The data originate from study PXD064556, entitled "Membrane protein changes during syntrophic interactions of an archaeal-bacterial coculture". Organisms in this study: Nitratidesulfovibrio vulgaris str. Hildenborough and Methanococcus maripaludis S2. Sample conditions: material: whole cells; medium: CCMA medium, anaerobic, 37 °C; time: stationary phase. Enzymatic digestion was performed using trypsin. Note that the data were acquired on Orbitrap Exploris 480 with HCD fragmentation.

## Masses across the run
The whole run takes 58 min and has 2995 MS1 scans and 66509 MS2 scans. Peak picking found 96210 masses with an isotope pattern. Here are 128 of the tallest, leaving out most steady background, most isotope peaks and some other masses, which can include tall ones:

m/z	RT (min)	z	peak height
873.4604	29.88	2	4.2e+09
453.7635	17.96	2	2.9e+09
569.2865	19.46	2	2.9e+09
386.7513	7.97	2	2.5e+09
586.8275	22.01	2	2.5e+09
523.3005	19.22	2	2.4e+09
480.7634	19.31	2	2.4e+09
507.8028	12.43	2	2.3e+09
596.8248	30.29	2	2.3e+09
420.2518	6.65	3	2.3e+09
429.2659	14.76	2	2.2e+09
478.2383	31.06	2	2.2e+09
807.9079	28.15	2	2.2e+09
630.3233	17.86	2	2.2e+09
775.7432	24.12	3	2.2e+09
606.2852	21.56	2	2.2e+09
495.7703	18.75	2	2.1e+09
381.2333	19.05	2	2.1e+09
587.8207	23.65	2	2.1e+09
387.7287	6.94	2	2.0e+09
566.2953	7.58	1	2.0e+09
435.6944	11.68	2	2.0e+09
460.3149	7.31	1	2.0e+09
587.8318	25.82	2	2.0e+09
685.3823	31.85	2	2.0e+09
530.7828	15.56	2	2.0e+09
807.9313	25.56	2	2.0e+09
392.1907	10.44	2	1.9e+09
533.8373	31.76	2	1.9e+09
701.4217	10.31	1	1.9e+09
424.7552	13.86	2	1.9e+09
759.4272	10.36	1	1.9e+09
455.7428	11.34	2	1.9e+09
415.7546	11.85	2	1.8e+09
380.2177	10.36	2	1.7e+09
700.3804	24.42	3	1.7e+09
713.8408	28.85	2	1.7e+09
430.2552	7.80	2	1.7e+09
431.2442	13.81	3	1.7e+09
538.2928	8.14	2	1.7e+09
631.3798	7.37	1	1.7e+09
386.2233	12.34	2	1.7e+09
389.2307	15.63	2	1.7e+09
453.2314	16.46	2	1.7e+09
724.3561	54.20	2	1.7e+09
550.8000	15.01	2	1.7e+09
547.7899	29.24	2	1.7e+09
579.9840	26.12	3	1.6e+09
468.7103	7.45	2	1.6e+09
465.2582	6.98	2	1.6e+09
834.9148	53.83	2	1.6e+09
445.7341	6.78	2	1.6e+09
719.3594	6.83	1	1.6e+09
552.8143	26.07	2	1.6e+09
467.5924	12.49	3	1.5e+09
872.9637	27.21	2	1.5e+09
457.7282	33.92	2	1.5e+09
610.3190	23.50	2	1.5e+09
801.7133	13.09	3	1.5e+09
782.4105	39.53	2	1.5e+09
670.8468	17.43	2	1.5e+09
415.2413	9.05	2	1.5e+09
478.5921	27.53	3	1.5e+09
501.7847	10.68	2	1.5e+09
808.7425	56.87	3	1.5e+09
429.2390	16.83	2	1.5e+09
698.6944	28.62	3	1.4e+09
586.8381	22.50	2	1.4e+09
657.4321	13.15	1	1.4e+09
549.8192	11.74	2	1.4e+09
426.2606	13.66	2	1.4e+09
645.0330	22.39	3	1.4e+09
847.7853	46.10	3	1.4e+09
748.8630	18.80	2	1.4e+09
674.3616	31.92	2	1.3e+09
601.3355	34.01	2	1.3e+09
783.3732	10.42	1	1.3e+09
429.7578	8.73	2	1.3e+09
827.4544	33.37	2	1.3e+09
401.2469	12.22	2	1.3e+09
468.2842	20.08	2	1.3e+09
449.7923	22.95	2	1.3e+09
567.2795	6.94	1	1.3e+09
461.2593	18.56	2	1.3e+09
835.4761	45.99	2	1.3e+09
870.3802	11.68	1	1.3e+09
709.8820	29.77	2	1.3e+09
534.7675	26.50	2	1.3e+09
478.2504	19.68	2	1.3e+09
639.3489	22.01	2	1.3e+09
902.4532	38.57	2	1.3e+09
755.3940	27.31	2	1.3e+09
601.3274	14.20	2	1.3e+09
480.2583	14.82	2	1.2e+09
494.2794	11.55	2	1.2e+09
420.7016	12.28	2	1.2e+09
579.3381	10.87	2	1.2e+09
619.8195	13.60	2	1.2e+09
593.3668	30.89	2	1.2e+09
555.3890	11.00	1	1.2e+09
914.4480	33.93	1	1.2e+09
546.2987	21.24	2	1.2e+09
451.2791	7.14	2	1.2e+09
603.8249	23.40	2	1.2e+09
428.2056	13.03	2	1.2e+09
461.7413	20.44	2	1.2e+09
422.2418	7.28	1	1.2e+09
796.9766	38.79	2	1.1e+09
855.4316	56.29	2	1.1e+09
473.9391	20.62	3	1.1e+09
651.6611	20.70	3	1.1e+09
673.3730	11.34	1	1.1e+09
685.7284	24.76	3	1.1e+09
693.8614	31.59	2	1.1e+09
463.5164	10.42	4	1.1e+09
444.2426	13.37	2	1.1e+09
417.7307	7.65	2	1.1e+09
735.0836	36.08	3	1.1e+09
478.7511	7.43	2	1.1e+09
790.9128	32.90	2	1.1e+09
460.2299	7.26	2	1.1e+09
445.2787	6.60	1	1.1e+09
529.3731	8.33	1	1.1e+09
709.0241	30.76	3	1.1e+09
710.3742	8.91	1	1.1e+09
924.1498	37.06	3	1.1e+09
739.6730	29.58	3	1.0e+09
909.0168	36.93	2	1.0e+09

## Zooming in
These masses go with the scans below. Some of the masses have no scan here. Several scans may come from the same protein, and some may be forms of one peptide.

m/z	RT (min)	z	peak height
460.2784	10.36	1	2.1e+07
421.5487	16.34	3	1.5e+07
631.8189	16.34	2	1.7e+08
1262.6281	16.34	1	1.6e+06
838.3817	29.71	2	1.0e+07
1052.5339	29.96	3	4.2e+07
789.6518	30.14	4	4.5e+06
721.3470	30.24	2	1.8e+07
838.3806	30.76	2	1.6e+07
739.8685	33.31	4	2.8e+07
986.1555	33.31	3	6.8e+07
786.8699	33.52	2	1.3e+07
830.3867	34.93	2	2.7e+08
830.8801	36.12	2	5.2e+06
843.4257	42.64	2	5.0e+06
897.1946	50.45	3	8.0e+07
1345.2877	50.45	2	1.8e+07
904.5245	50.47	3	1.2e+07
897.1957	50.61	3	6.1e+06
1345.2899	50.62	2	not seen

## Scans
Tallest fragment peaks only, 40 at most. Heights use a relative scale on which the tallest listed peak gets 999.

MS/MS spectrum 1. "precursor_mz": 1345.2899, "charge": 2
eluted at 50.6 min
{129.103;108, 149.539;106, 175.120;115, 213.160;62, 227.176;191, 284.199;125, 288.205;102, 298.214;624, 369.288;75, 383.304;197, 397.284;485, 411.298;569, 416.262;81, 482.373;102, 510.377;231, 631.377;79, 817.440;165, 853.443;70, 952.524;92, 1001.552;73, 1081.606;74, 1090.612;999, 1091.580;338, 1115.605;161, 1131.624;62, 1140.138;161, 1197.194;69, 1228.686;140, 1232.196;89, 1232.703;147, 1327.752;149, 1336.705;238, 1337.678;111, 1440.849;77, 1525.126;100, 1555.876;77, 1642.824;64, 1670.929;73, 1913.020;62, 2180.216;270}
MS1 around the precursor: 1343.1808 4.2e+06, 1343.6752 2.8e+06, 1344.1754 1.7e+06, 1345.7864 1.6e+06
Fragment annotation: 175.120 [y1], 213.160 [int. LV], 227.176 [b2], 284.199 [int. ALV], 288.205 [y2], 298.214 [b3], 383.304 [a4], 397.284 [int. IALV], 411.298 [b4], 631.377 [y5], 817.440 [y7], 1001.552 [y9], 1081.606 [y20-H2O++], 1090.612 [y20++], 1115.605 [y10], 1131.624 [y21-NH3++], 1140.138 [y21++], 1228.686 [y11], 1232.196 [y23++], 1232.703 [b12-NH3], 1327.752 [y12], 1440.849 [y13], 1555.876 [y14], 1670.929 [y15], 1913.020 [y17], 2180.216 [y20]
What it could be: {"IIALVPGINKDDIVINAIGETLELR": 0.99}

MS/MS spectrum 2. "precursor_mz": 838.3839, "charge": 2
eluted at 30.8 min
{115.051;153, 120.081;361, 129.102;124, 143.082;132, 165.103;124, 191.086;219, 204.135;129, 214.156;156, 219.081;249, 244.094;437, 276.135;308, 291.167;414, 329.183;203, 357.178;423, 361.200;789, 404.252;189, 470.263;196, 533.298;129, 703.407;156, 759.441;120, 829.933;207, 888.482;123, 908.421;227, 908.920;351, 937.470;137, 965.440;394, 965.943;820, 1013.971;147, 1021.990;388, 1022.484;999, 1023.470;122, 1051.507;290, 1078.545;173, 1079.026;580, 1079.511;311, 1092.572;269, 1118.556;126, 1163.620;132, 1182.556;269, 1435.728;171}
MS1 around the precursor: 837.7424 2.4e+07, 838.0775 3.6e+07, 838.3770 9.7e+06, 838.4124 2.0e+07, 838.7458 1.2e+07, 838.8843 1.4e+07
Fragment annotation: 120.081 [imm(F)], 129.102 [y1-H2O], 191.086 [a2], 204.135 [y2], 219.081 [b2], 291.167 [y3], 404.252 [y4], 533.298 [y5], 703.407 [y7], 937.470 [y9], 1051.507 [y10], 1118.556 [y11-CH4SO], 1182.556 [y11]
What it could be: {"SMFQMNSM(ox)GLEISGK": 0.99}
Probable co-eluting peptide: QIASNAGFEGSIVVER, charge 2, m/z 838.94; its peaks: 759.441 [y7], 888.482 [y8], 1092.572 [y10], 1435.728 [y14]

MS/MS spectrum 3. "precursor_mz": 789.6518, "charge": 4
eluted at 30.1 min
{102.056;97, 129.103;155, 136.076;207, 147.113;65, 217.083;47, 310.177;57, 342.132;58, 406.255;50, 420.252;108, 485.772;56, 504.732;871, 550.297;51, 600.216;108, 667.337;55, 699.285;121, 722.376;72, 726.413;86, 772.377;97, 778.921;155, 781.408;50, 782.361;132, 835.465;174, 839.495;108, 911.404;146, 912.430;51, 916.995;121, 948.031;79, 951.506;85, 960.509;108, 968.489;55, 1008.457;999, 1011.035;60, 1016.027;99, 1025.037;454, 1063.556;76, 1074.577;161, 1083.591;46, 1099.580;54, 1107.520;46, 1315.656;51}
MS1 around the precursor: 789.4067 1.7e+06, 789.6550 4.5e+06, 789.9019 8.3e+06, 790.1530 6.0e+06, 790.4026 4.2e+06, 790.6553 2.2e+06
Fragment annotation: 102.056 [imm(E)], 129.103 [y1-H2O], 136.076 [imm(Y)], 147.113 [y1], 217.083 [int. ES], 310.177 [y2], 342.132 [int. PED], 420.252 [b8++], 485.772 [b9++], 504.732 [y8++], 550.297 [b10++], 600.216 [int. PEDEE], 667.337 [y5], 699.285 [int. PEDEEV], 722.376 [b13++], 726.413 [b7], 778.921 [b14++], 782.361 [y6], 835.465 [b15++], 839.495 [b8], 911.404 [y7], 916.995 [b16++], 951.506 [b17-H2O++], 960.509 [b17++], 1008.457 [y8], 1016.027 [b18-H2O++], 1025.037 [b18++], 1074.577 [b19++], 1099.580 [b10], 1107.520 [y9], 1315.656 [b12]
What it could be: {"AKRAPMAIMESEKIIYSEVPEDEEVYK": 0.99}

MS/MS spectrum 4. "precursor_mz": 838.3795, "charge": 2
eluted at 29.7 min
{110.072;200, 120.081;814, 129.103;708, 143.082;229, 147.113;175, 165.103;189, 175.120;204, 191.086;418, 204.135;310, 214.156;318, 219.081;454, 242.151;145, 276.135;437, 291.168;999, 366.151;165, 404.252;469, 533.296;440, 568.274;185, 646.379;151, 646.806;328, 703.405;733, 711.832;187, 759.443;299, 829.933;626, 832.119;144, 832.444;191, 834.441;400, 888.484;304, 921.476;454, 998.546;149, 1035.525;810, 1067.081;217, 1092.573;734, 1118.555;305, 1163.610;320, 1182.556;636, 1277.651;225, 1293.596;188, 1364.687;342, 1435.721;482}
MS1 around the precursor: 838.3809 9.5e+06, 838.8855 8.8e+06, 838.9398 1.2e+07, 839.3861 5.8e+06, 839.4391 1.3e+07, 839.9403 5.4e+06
Same precursor as scan 2. A modification may sit on another residue here, which would move the fragments between the two sites. Recurring here: scan 2's b2, y2, y3, y4, y5, y7 and y11.
Fragment annotation: 120.081 [imm(F)], 129.103 [y1-H2O], 147.113 [y1], 191.086 [a2], 204.135 [y2], 219.081 [b2], 276.135 [int. FQ], 291.168 [y3], 366.151 [b3], 404.252 [y4], 533.296 [y5], 646.379 [y6], 646.806 [y12-H2O++], 703.405 [y7], 834.441 [y8], 921.476 [y9], 1035.525 [y10], 1118.555 [y11-CH4SO], 1182.556 [y11], 1293.596 [y12-NH3]
What it could be: {"SMFQM(ox)NSMGLEISGK": 0.99}
Probable co-eluting peptide: QIASNAGFEGSIVVER, charge 2, m/z 838.94; its peaks: 175.120 [y1], 242.151 [b2], 759.443 [y7], 888.484 [y8], 1092.573 [y10], 1163.610 [y11], 1277.651 [y12], 1364.687 [y13], 1435.721 [y14]

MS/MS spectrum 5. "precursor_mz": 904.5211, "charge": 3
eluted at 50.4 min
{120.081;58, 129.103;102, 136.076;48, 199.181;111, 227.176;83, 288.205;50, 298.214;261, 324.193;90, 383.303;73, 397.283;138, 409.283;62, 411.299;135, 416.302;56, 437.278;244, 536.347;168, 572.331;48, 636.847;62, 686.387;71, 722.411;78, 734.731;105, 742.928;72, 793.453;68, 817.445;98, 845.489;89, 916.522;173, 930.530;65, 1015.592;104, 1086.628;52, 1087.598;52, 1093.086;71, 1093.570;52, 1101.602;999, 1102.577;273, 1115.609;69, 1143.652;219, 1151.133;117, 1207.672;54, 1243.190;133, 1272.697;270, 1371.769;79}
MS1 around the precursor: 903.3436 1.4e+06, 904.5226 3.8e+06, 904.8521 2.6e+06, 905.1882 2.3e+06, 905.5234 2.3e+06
Fragment annotation: 199.181 [a2], 227.176 [b2], 288.205 [y2], 298.214 [b3], 383.303 [a4], 397.283 [int. IALV], 411.299 [b4], 817.445 [y7], 930.530 [y8], 1093.086 [y20-NH3++], 1101.602 [y20++], 1115.609 [y10], 1151.133 [y21++], 1207.672 [y22++], 1243.190 [y23++]
What it could be: {"IIALVPGINKDDIVINAIGETLELR and a sodium ion in place of a proton (+21.982 Da), position not fixed by the fragments": 0.40, "none of these": 0.60}

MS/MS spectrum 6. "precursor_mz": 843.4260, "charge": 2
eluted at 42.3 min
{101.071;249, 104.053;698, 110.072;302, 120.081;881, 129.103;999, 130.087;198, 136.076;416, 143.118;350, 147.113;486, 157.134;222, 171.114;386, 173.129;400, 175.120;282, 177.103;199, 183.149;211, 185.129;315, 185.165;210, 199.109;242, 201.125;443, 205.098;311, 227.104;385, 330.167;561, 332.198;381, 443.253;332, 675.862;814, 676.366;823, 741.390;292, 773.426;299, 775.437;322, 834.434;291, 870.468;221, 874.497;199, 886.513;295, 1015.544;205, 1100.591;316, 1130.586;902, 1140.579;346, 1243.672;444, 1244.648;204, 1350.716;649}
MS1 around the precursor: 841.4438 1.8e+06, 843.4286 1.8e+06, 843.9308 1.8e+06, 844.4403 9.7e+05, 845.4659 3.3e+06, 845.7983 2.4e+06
Fragment annotation: 104.053 [imm(M)], 120.081 [imm(F)], 129.103 [y1-H2O], 130.087 [y1-NH3], 147.113 [y1], 177.103 [a2], 205.098 [b2], 675.862 [y12++], 676.366 [y12++ isotope], 741.390 [y13++], 1140.579 [y10], 1350.716 [y12]
What it could be: {"GFMPITLIEGDETIK and a sodium ion in place of a proton (+21.982 Da), position not fixed by the fragments": 0.40, "none of these": 0.60}

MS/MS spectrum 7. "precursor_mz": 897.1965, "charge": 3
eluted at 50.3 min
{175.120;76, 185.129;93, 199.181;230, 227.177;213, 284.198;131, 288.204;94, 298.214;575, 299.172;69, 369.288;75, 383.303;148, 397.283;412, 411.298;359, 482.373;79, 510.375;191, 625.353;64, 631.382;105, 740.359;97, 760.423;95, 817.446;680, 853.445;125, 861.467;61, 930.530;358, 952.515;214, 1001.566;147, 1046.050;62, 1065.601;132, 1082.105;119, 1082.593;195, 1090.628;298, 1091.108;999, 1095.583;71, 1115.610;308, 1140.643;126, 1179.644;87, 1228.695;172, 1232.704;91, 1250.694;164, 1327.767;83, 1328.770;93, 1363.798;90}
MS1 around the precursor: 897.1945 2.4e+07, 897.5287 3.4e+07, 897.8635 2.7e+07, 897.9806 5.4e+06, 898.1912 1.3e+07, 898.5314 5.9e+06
Same neutral mass as scan 1, in a different charge state and at about the same time. The peaks in common include scan 1's y1, y2, y5, y7, y9, y10, y11 and y12.
Fragment annotation: 175.120 [y1], 185.129 [int. IA], 199.181 [a2], 227.177 [b2], 284.198 [int. ALV], 288.204 [y2], 298.214 [b3], 299.172 [int. INA], 383.303 [a4], 397.283 [int. IALV], 411.298 [b4], 631.382 [y5], 760.423 [y6], 817.446 [y7], 930.530 [y8], 1001.566 [y9], 1115.610 [y10], 1228.695 [y11], 1232.704 [b12-NH3], 1327.767 [y12], 1328.770 [y12 isotope]
What it could be: {"IIALVPGINKDDIVINAIGETLELR": 0.99}

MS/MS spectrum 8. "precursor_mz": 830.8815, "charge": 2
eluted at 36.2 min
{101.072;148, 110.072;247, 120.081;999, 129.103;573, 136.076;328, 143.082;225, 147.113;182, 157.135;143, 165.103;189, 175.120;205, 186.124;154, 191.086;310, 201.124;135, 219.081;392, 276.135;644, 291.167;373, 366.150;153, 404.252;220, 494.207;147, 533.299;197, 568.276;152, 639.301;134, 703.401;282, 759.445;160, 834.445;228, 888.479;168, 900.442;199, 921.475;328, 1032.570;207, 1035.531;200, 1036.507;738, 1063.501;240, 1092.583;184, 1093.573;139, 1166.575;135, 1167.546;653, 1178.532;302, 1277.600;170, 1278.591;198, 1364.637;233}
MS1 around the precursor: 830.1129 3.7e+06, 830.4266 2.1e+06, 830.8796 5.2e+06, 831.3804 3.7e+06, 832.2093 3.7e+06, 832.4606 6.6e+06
Against scan 4, the neutral mass is about 15.00 Da lighter. Recurring here: scan 4's b3, y1, y3, y4, y5, y7, y8 and y9. Moved by the same mass: scan 4's y11 to 1167.546.
Fragment annotation: 101.072 [imm(Q)], 120.081 [imm(F)], 129.103 [y1-H2O], 147.113 [y1], 186.124 [y2-H2O], 191.086 [a2], 201.124 [int. IS], 219.081 [b2], 276.135 [int. FQ], 291.167 [y3], 366.150 [b3], 404.252 [y4], 494.207 [b4], 533.299 [y5], 639.301 [y12-H2O++], 703.401 [y7], 834.445 [y8], 921.475 [y9], 1036.507 [y10], 1167.546 [y11], 1277.600 [y12-H2O]
What it could be: {"SMFQMN(deam)SMGLEISGK": 0.98}

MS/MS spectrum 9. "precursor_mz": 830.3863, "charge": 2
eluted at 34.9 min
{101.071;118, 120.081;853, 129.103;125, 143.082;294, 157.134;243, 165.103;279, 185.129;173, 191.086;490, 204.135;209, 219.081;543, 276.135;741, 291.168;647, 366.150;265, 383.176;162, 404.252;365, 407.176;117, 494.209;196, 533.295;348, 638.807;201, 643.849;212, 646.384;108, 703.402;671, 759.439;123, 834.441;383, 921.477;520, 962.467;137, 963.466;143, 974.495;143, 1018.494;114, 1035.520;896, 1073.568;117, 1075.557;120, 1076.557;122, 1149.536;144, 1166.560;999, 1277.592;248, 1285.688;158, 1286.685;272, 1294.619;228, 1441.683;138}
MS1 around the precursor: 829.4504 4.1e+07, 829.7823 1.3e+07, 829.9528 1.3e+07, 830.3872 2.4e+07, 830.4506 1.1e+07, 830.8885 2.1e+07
Against scan 8, the neutral mass is about 0.99 Da lighter. Shared peaks include that scan's b3, b4, y3, y4, y5, y7, y8 and y9. Shifted by that mass: that scan's y10 to 1035.520, y11 to 1166.560.
Fragment annotation: 101.071 [imm(Q)], 120.081 [imm(F)], 129.103 [y1-H2O], 191.086 [a2], 204.135 [y2], 219.081 [b2], 276.135 [int. FQ], 291.168 [y3], 366.150 [b3], 404.252 [y4], 407.176 [int. MFQ], 494.209 [b4], 533.295 [y5], 638.807 [y12-H2O++], 646.384 [y6], 703.402 [y7], 834.441 [y8], 921.477 [y9], 1018.494 [y10-NH3], 1035.520 [y10], 1149.536 [y11-NH3], 1166.560 [y11], 1277.592 [y12-NH3], 1294.619 [y12], 1441.683 [y13]
What it could be: {"SMFQMNSMGLEISGK": 0.99}

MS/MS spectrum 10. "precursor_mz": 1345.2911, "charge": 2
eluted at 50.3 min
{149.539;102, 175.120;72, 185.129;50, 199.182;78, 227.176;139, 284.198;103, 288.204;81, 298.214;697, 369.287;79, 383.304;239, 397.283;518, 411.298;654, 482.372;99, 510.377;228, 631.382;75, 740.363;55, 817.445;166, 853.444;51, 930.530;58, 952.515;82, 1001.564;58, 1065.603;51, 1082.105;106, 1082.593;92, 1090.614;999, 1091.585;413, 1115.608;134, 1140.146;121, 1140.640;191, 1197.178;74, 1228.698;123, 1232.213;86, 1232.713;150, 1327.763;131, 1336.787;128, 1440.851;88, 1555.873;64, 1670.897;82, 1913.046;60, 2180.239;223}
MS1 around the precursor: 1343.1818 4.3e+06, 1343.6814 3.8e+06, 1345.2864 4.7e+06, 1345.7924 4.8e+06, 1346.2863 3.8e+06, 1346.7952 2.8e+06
The same neutral mass as scan 7, in a different charge state and at about the same time. Shared peaks include scan 7's y2, y5, y7, y8, y9, y10, y11 and y12.
Fragment annotation: 175.120 [y1], 185.129 [int. IA], 199.182 [a2], 227.176 [b2], 284.198 [int. ALV], 288.204 [y2], 298.214 [b3], 383.304 [a4], 397.283 [int. IALV], 411.298 [b4], 631.382 [y5], 817.445 [y7], 930.530 [y8], 1001.564 [y9], 1090.614 [y20++], 1115.608 [y10], 1140.146 [y21++], 1140.640 [y21++ isotope], 1228.698 [y11], 1232.213 [y23++], 1232.713 [y23++ isotope], 1327.763 [y12], 1440.851 [y13], 1555.873 [y14], 1670.897 [y15], 1913.046 [y17]
What it could be: {"IIALVPGINKDDIVINAIGETLELR": 0.99}

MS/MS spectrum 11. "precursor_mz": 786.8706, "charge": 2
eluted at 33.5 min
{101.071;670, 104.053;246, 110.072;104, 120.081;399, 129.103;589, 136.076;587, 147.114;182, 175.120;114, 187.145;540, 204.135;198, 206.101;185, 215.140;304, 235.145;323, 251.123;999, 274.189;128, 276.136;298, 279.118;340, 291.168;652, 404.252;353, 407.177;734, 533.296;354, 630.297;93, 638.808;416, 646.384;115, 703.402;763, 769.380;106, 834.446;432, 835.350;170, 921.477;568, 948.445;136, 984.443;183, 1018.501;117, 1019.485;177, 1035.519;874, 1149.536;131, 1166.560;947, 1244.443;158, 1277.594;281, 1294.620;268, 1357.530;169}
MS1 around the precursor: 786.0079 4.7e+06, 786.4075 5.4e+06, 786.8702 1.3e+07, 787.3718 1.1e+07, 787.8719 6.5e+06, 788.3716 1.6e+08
Against scan 9, this peptide measures about 87.03 Da lighter. The peaks in common include that scan's y5, y6, y7, y8, y9, y10, y11 and y12. Shifted by that mass: scan 9's b3 to 279.118 (b2 here), b4 to 407.177 (b3 here).
Fragment annotation: 101.071 [imm(Q)], 104.053 [imm(M)], 120.081 [imm(F)], 129.103 [y1-H2O], 147.114 [y1], 204.135 [y2], 251.123 [a2], 276.136 [int. FQ], 279.118 [b2], 291.168 [y3], 404.252 [y4], 407.177 [b3], 533.296 [y5], 638.808 [y12-H2O++], 646.384 [y6], 703.402 [y7], 834.446 [y8], 921.477 [y9], 1018.501 [y10-NH3], 1035.519 [y10], 1149.536 [y11-NH3], 1166.560 [y11], 1277.594 [y12-NH3], 1294.620 [y12]
What it could be: {"MFQMNSMGLEISGK": 0.99}

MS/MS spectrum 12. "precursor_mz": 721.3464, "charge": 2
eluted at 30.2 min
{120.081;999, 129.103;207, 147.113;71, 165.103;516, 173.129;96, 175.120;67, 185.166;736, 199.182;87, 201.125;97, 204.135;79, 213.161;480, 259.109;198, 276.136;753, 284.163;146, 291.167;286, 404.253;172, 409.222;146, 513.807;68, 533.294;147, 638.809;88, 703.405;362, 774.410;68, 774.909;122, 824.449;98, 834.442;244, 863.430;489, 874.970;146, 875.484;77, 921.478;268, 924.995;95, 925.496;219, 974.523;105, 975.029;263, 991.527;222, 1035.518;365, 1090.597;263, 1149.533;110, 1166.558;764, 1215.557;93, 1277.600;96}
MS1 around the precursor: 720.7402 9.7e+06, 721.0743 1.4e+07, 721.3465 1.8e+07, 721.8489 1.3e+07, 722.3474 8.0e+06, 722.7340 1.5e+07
Against scan 11, the neutral mass is about 131.05 Da lighter. The peaks in common include that scan's y3, y4, y5, y7, y8, y9, y10 and y11. Moved by the same mass: scan 11's b3 to 276.136 (b2 here).
Fragment annotation: 120.081 [imm(F)], 129.103 [y1-H2O], 147.113 [y1], 173.129 [int. IS-CO], 201.125 [int. IS], 204.135 [y2], 259.109 [b2-NH3], 276.136 [b2], 291.167 [y3], 404.253 [y4], 533.294 [y5], 638.809 [y12-H2O++], 703.405 [y7], 834.442 [y8], 921.478 [y9], 1035.518 [y10], 1149.533 [y11-NH3], 1166.558 [y11], 1277.600 [y12-NH3]
What it could be: {"FQMNSMGLEISGK": 0.99}

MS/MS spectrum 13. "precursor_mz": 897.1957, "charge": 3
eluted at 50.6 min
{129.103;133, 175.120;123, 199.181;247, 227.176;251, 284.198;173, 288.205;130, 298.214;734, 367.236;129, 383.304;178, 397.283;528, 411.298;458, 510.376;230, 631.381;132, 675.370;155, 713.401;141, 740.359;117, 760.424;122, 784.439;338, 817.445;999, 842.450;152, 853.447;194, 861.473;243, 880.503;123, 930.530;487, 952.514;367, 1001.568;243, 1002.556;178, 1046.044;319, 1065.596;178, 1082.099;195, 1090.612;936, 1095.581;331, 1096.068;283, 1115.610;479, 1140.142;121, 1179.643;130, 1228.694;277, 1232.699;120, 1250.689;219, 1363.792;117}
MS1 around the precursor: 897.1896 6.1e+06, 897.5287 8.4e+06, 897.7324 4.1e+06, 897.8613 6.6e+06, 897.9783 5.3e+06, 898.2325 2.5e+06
The same neutral mass as scan 1, in a different charge state and at about the same time. The peaks in common include that scan's y2, y5, y7, y9, y10, y11, y20++ and y21++.
Fragment annotation: 175.120 [y1], 199.181 [a2], 227.176 [b2], 284.198 [int. ALV], 288.205 [y2], 298.214 [b3], 367.236 [int. LVPG], 383.304 [a4], 397.283 [int. IALV], 411.298 [b4], 631.381 [y5], 760.424 [y6], 817.445 [y7], 930.530 [y8], 1001.568 [y9], 1082.099 [y20-NH3++], 1090.612 [y20++], 1115.610 [y10], 1140.142 [y21++], 1228.694 [y11], 1232.699 [b12-NH3]
What it could be: {"IIALVPGINKDDIVINAIGETLELR": 0.99}

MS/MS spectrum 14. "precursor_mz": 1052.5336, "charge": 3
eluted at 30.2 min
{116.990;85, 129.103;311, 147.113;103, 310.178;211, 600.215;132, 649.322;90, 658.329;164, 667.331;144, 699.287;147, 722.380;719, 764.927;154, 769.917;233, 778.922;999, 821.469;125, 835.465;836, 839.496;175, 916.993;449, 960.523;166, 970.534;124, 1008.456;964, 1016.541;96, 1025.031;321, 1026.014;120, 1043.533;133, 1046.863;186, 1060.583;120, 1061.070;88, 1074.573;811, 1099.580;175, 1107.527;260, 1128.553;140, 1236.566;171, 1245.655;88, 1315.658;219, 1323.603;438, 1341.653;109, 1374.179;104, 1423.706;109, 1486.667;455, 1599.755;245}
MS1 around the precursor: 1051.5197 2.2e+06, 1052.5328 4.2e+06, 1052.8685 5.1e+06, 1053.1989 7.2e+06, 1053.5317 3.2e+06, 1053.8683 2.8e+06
Same neutral mass as scan 3, in a different charge state and at about the same time. Recurring here: scan 3's b17++, b18++, b19++, y1, y2, y5, y8 and y9.
Fragment annotation: 129.103 [y1-H2O], 147.113 [y1], 310.178 [y2], 600.215 [int. PEDEE], 649.322 [y5-H2O], 658.329 [b12++], 667.331 [y5], 699.287 [int. PEDEEV], 722.380 [b13++], 769.917 [b14-H2O++], 778.922 [b14++], 835.465 [b15++], 839.496 [b8], 916.993 [b16++], 960.523 [b17++], 970.534 [b9], 1008.456 [y8], 1025.031 [b18++], 1046.863 [precursor-NH3+++], 1074.573 [b19++], 1099.580 [b10], 1107.527 [y9], 1236.566 [y10], 1315.658 [b12], 1323.603 [y11], 1374.179 [b24++], 1423.706 [b25++], 1486.667 [y12], 1599.755 [y13]
What it could be: {"AKRAPMAIMESEKIIYSEVPEDEEVYK": 0.99}

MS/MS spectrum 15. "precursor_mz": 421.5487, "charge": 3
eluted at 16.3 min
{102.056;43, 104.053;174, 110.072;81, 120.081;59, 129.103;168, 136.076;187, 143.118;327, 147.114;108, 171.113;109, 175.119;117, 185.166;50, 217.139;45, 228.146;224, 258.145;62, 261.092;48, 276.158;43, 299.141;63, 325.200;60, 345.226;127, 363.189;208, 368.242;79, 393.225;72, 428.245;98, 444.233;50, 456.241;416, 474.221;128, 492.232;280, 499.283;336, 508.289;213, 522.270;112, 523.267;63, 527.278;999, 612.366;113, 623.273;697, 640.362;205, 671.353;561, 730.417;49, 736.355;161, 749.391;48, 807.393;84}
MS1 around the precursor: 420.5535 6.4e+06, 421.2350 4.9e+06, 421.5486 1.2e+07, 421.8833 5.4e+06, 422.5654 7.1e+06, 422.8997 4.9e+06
Fragment annotation: 102.056 [imm(E)], 104.053 [imm(M)], 129.103 [y1-H2O], 147.114 [y1], 228.146 [b2], 258.145 [y2-H2O], 261.092 [int. ME], 276.158 [y2], 325.200 [b3], 363.189 [y3], 428.245 [a4], 456.241 [b4], 474.221 [y4-H2O], 492.232 [y4], 499.283 [a5], 527.278 [b5], 612.366 [a6], 623.273 [y5], 640.362 [b6], 736.355 [y6], 807.393 [y7]
What it could be: {"RAPMAIMESEK": 0.99}

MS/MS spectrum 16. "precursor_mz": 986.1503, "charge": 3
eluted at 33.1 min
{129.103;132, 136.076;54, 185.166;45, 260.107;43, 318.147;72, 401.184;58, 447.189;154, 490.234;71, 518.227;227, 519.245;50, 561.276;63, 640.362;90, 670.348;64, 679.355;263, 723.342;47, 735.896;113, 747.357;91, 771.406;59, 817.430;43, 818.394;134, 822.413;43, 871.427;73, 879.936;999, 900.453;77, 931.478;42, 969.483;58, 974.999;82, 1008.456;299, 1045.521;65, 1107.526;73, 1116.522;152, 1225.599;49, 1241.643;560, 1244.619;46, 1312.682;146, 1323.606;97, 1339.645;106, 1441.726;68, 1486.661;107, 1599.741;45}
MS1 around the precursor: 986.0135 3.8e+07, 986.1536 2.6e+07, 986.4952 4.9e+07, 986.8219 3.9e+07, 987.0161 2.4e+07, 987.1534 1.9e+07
Relative to scan 3, this peptide measures about 199.15 Da lighter. Shared peaks include that scan's y8 and y9. Shifted by that mass, divided by the ion's charge: that scan's b12 to 1116.522 (b10 here), b14++ to 679.355 (b12++ here), b15++ to 735.896 (b13++ here), b16++ to 817.430 (b14++ here), b19++ to 974.999 (b17++ here).
Fragment annotation: 129.103 [y1-H2O], 136.076 [imm(Y)], 640.362 [b6], 670.348 [b12-H2O++], 679.355 [b12++], 735.896 [b13++], 771.406 [b7], 817.430 [b14++], 900.453 [b8], 974.999 [b17++], 1008.456 [y8], 1107.526 [y9], 1116.522 [b10], 1244.619 [b11], 1323.606 [y11], 1486.661 [y12], 1599.741 [y13]
What it could be: {"RAPMAIMESEKIIYSEVPEDEEVYK": 0.90}

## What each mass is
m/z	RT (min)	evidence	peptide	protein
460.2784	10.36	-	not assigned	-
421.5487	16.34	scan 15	RAPMAIMESEK	hsp20
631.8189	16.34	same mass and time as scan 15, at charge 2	RAPMAIMESEK	hsp20
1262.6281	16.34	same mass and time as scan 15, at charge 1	RAPMAIMESEK	hsp20
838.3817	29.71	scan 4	SMFQM(ox)NSMGLEISGK	hsp20
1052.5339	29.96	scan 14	AKRAPMAIMESEKIIYSEVPEDEEVYK	hsp20
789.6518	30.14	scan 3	AKRAPMAIMESEKIIYSEVPEDEEVYK	hsp20
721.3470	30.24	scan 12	FQMNSMGLEISGK	hsp20
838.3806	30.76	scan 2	SMFQMNSM(ox)GLEISGK	hsp20
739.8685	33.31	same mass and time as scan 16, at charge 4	RAPMAIMESEKIIYSEVPEDEEVYK	hsp20
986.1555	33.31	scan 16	RAPMAIMESEKIIYSEVPEDEEVYK	hsp20
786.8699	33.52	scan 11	MFQMNSMGLEISGK	hsp20
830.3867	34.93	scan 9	SMFQMNSMGLEISGK	hsp20
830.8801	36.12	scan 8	SMFQMN(deam)SMGLEISGK	hsp20
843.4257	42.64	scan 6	GFMPITLIEGDETIK plus a sodium ion in place of a proton (+21.982 Da), site not determined (only a guess)	hsp20, if the peptide is right
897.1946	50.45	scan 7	IIALVPGINKDDIVINAIGETLELR	hsp20
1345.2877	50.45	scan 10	IIALVPGINKDDIVINAIGETLELR	hsp20
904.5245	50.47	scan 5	IIALVPGINKDDIVINAIGETLELR plus a sodium ion in place of a proton (+21.982 Da), site not determined (only a guess)	hsp20, if the peptide is right
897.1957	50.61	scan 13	IIALVPGINKDDIVINAIGETLELR	hsp20
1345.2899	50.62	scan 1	IIALVPGINKDDIVINAIGETLELR	hsp20

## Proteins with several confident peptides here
- Scans 1, 2, 3, 4, 7, 8, 9, 10, 11, 12, 13, 14, 15 and 16: 7 peptides of Heat shock protein Hsp20 (hsp20, Q6LZE5, Methanococcus maripaludis). These scans cover residues 33-47 and 63-114 of its 154 residues. Scans 5 and 6 may belong here too.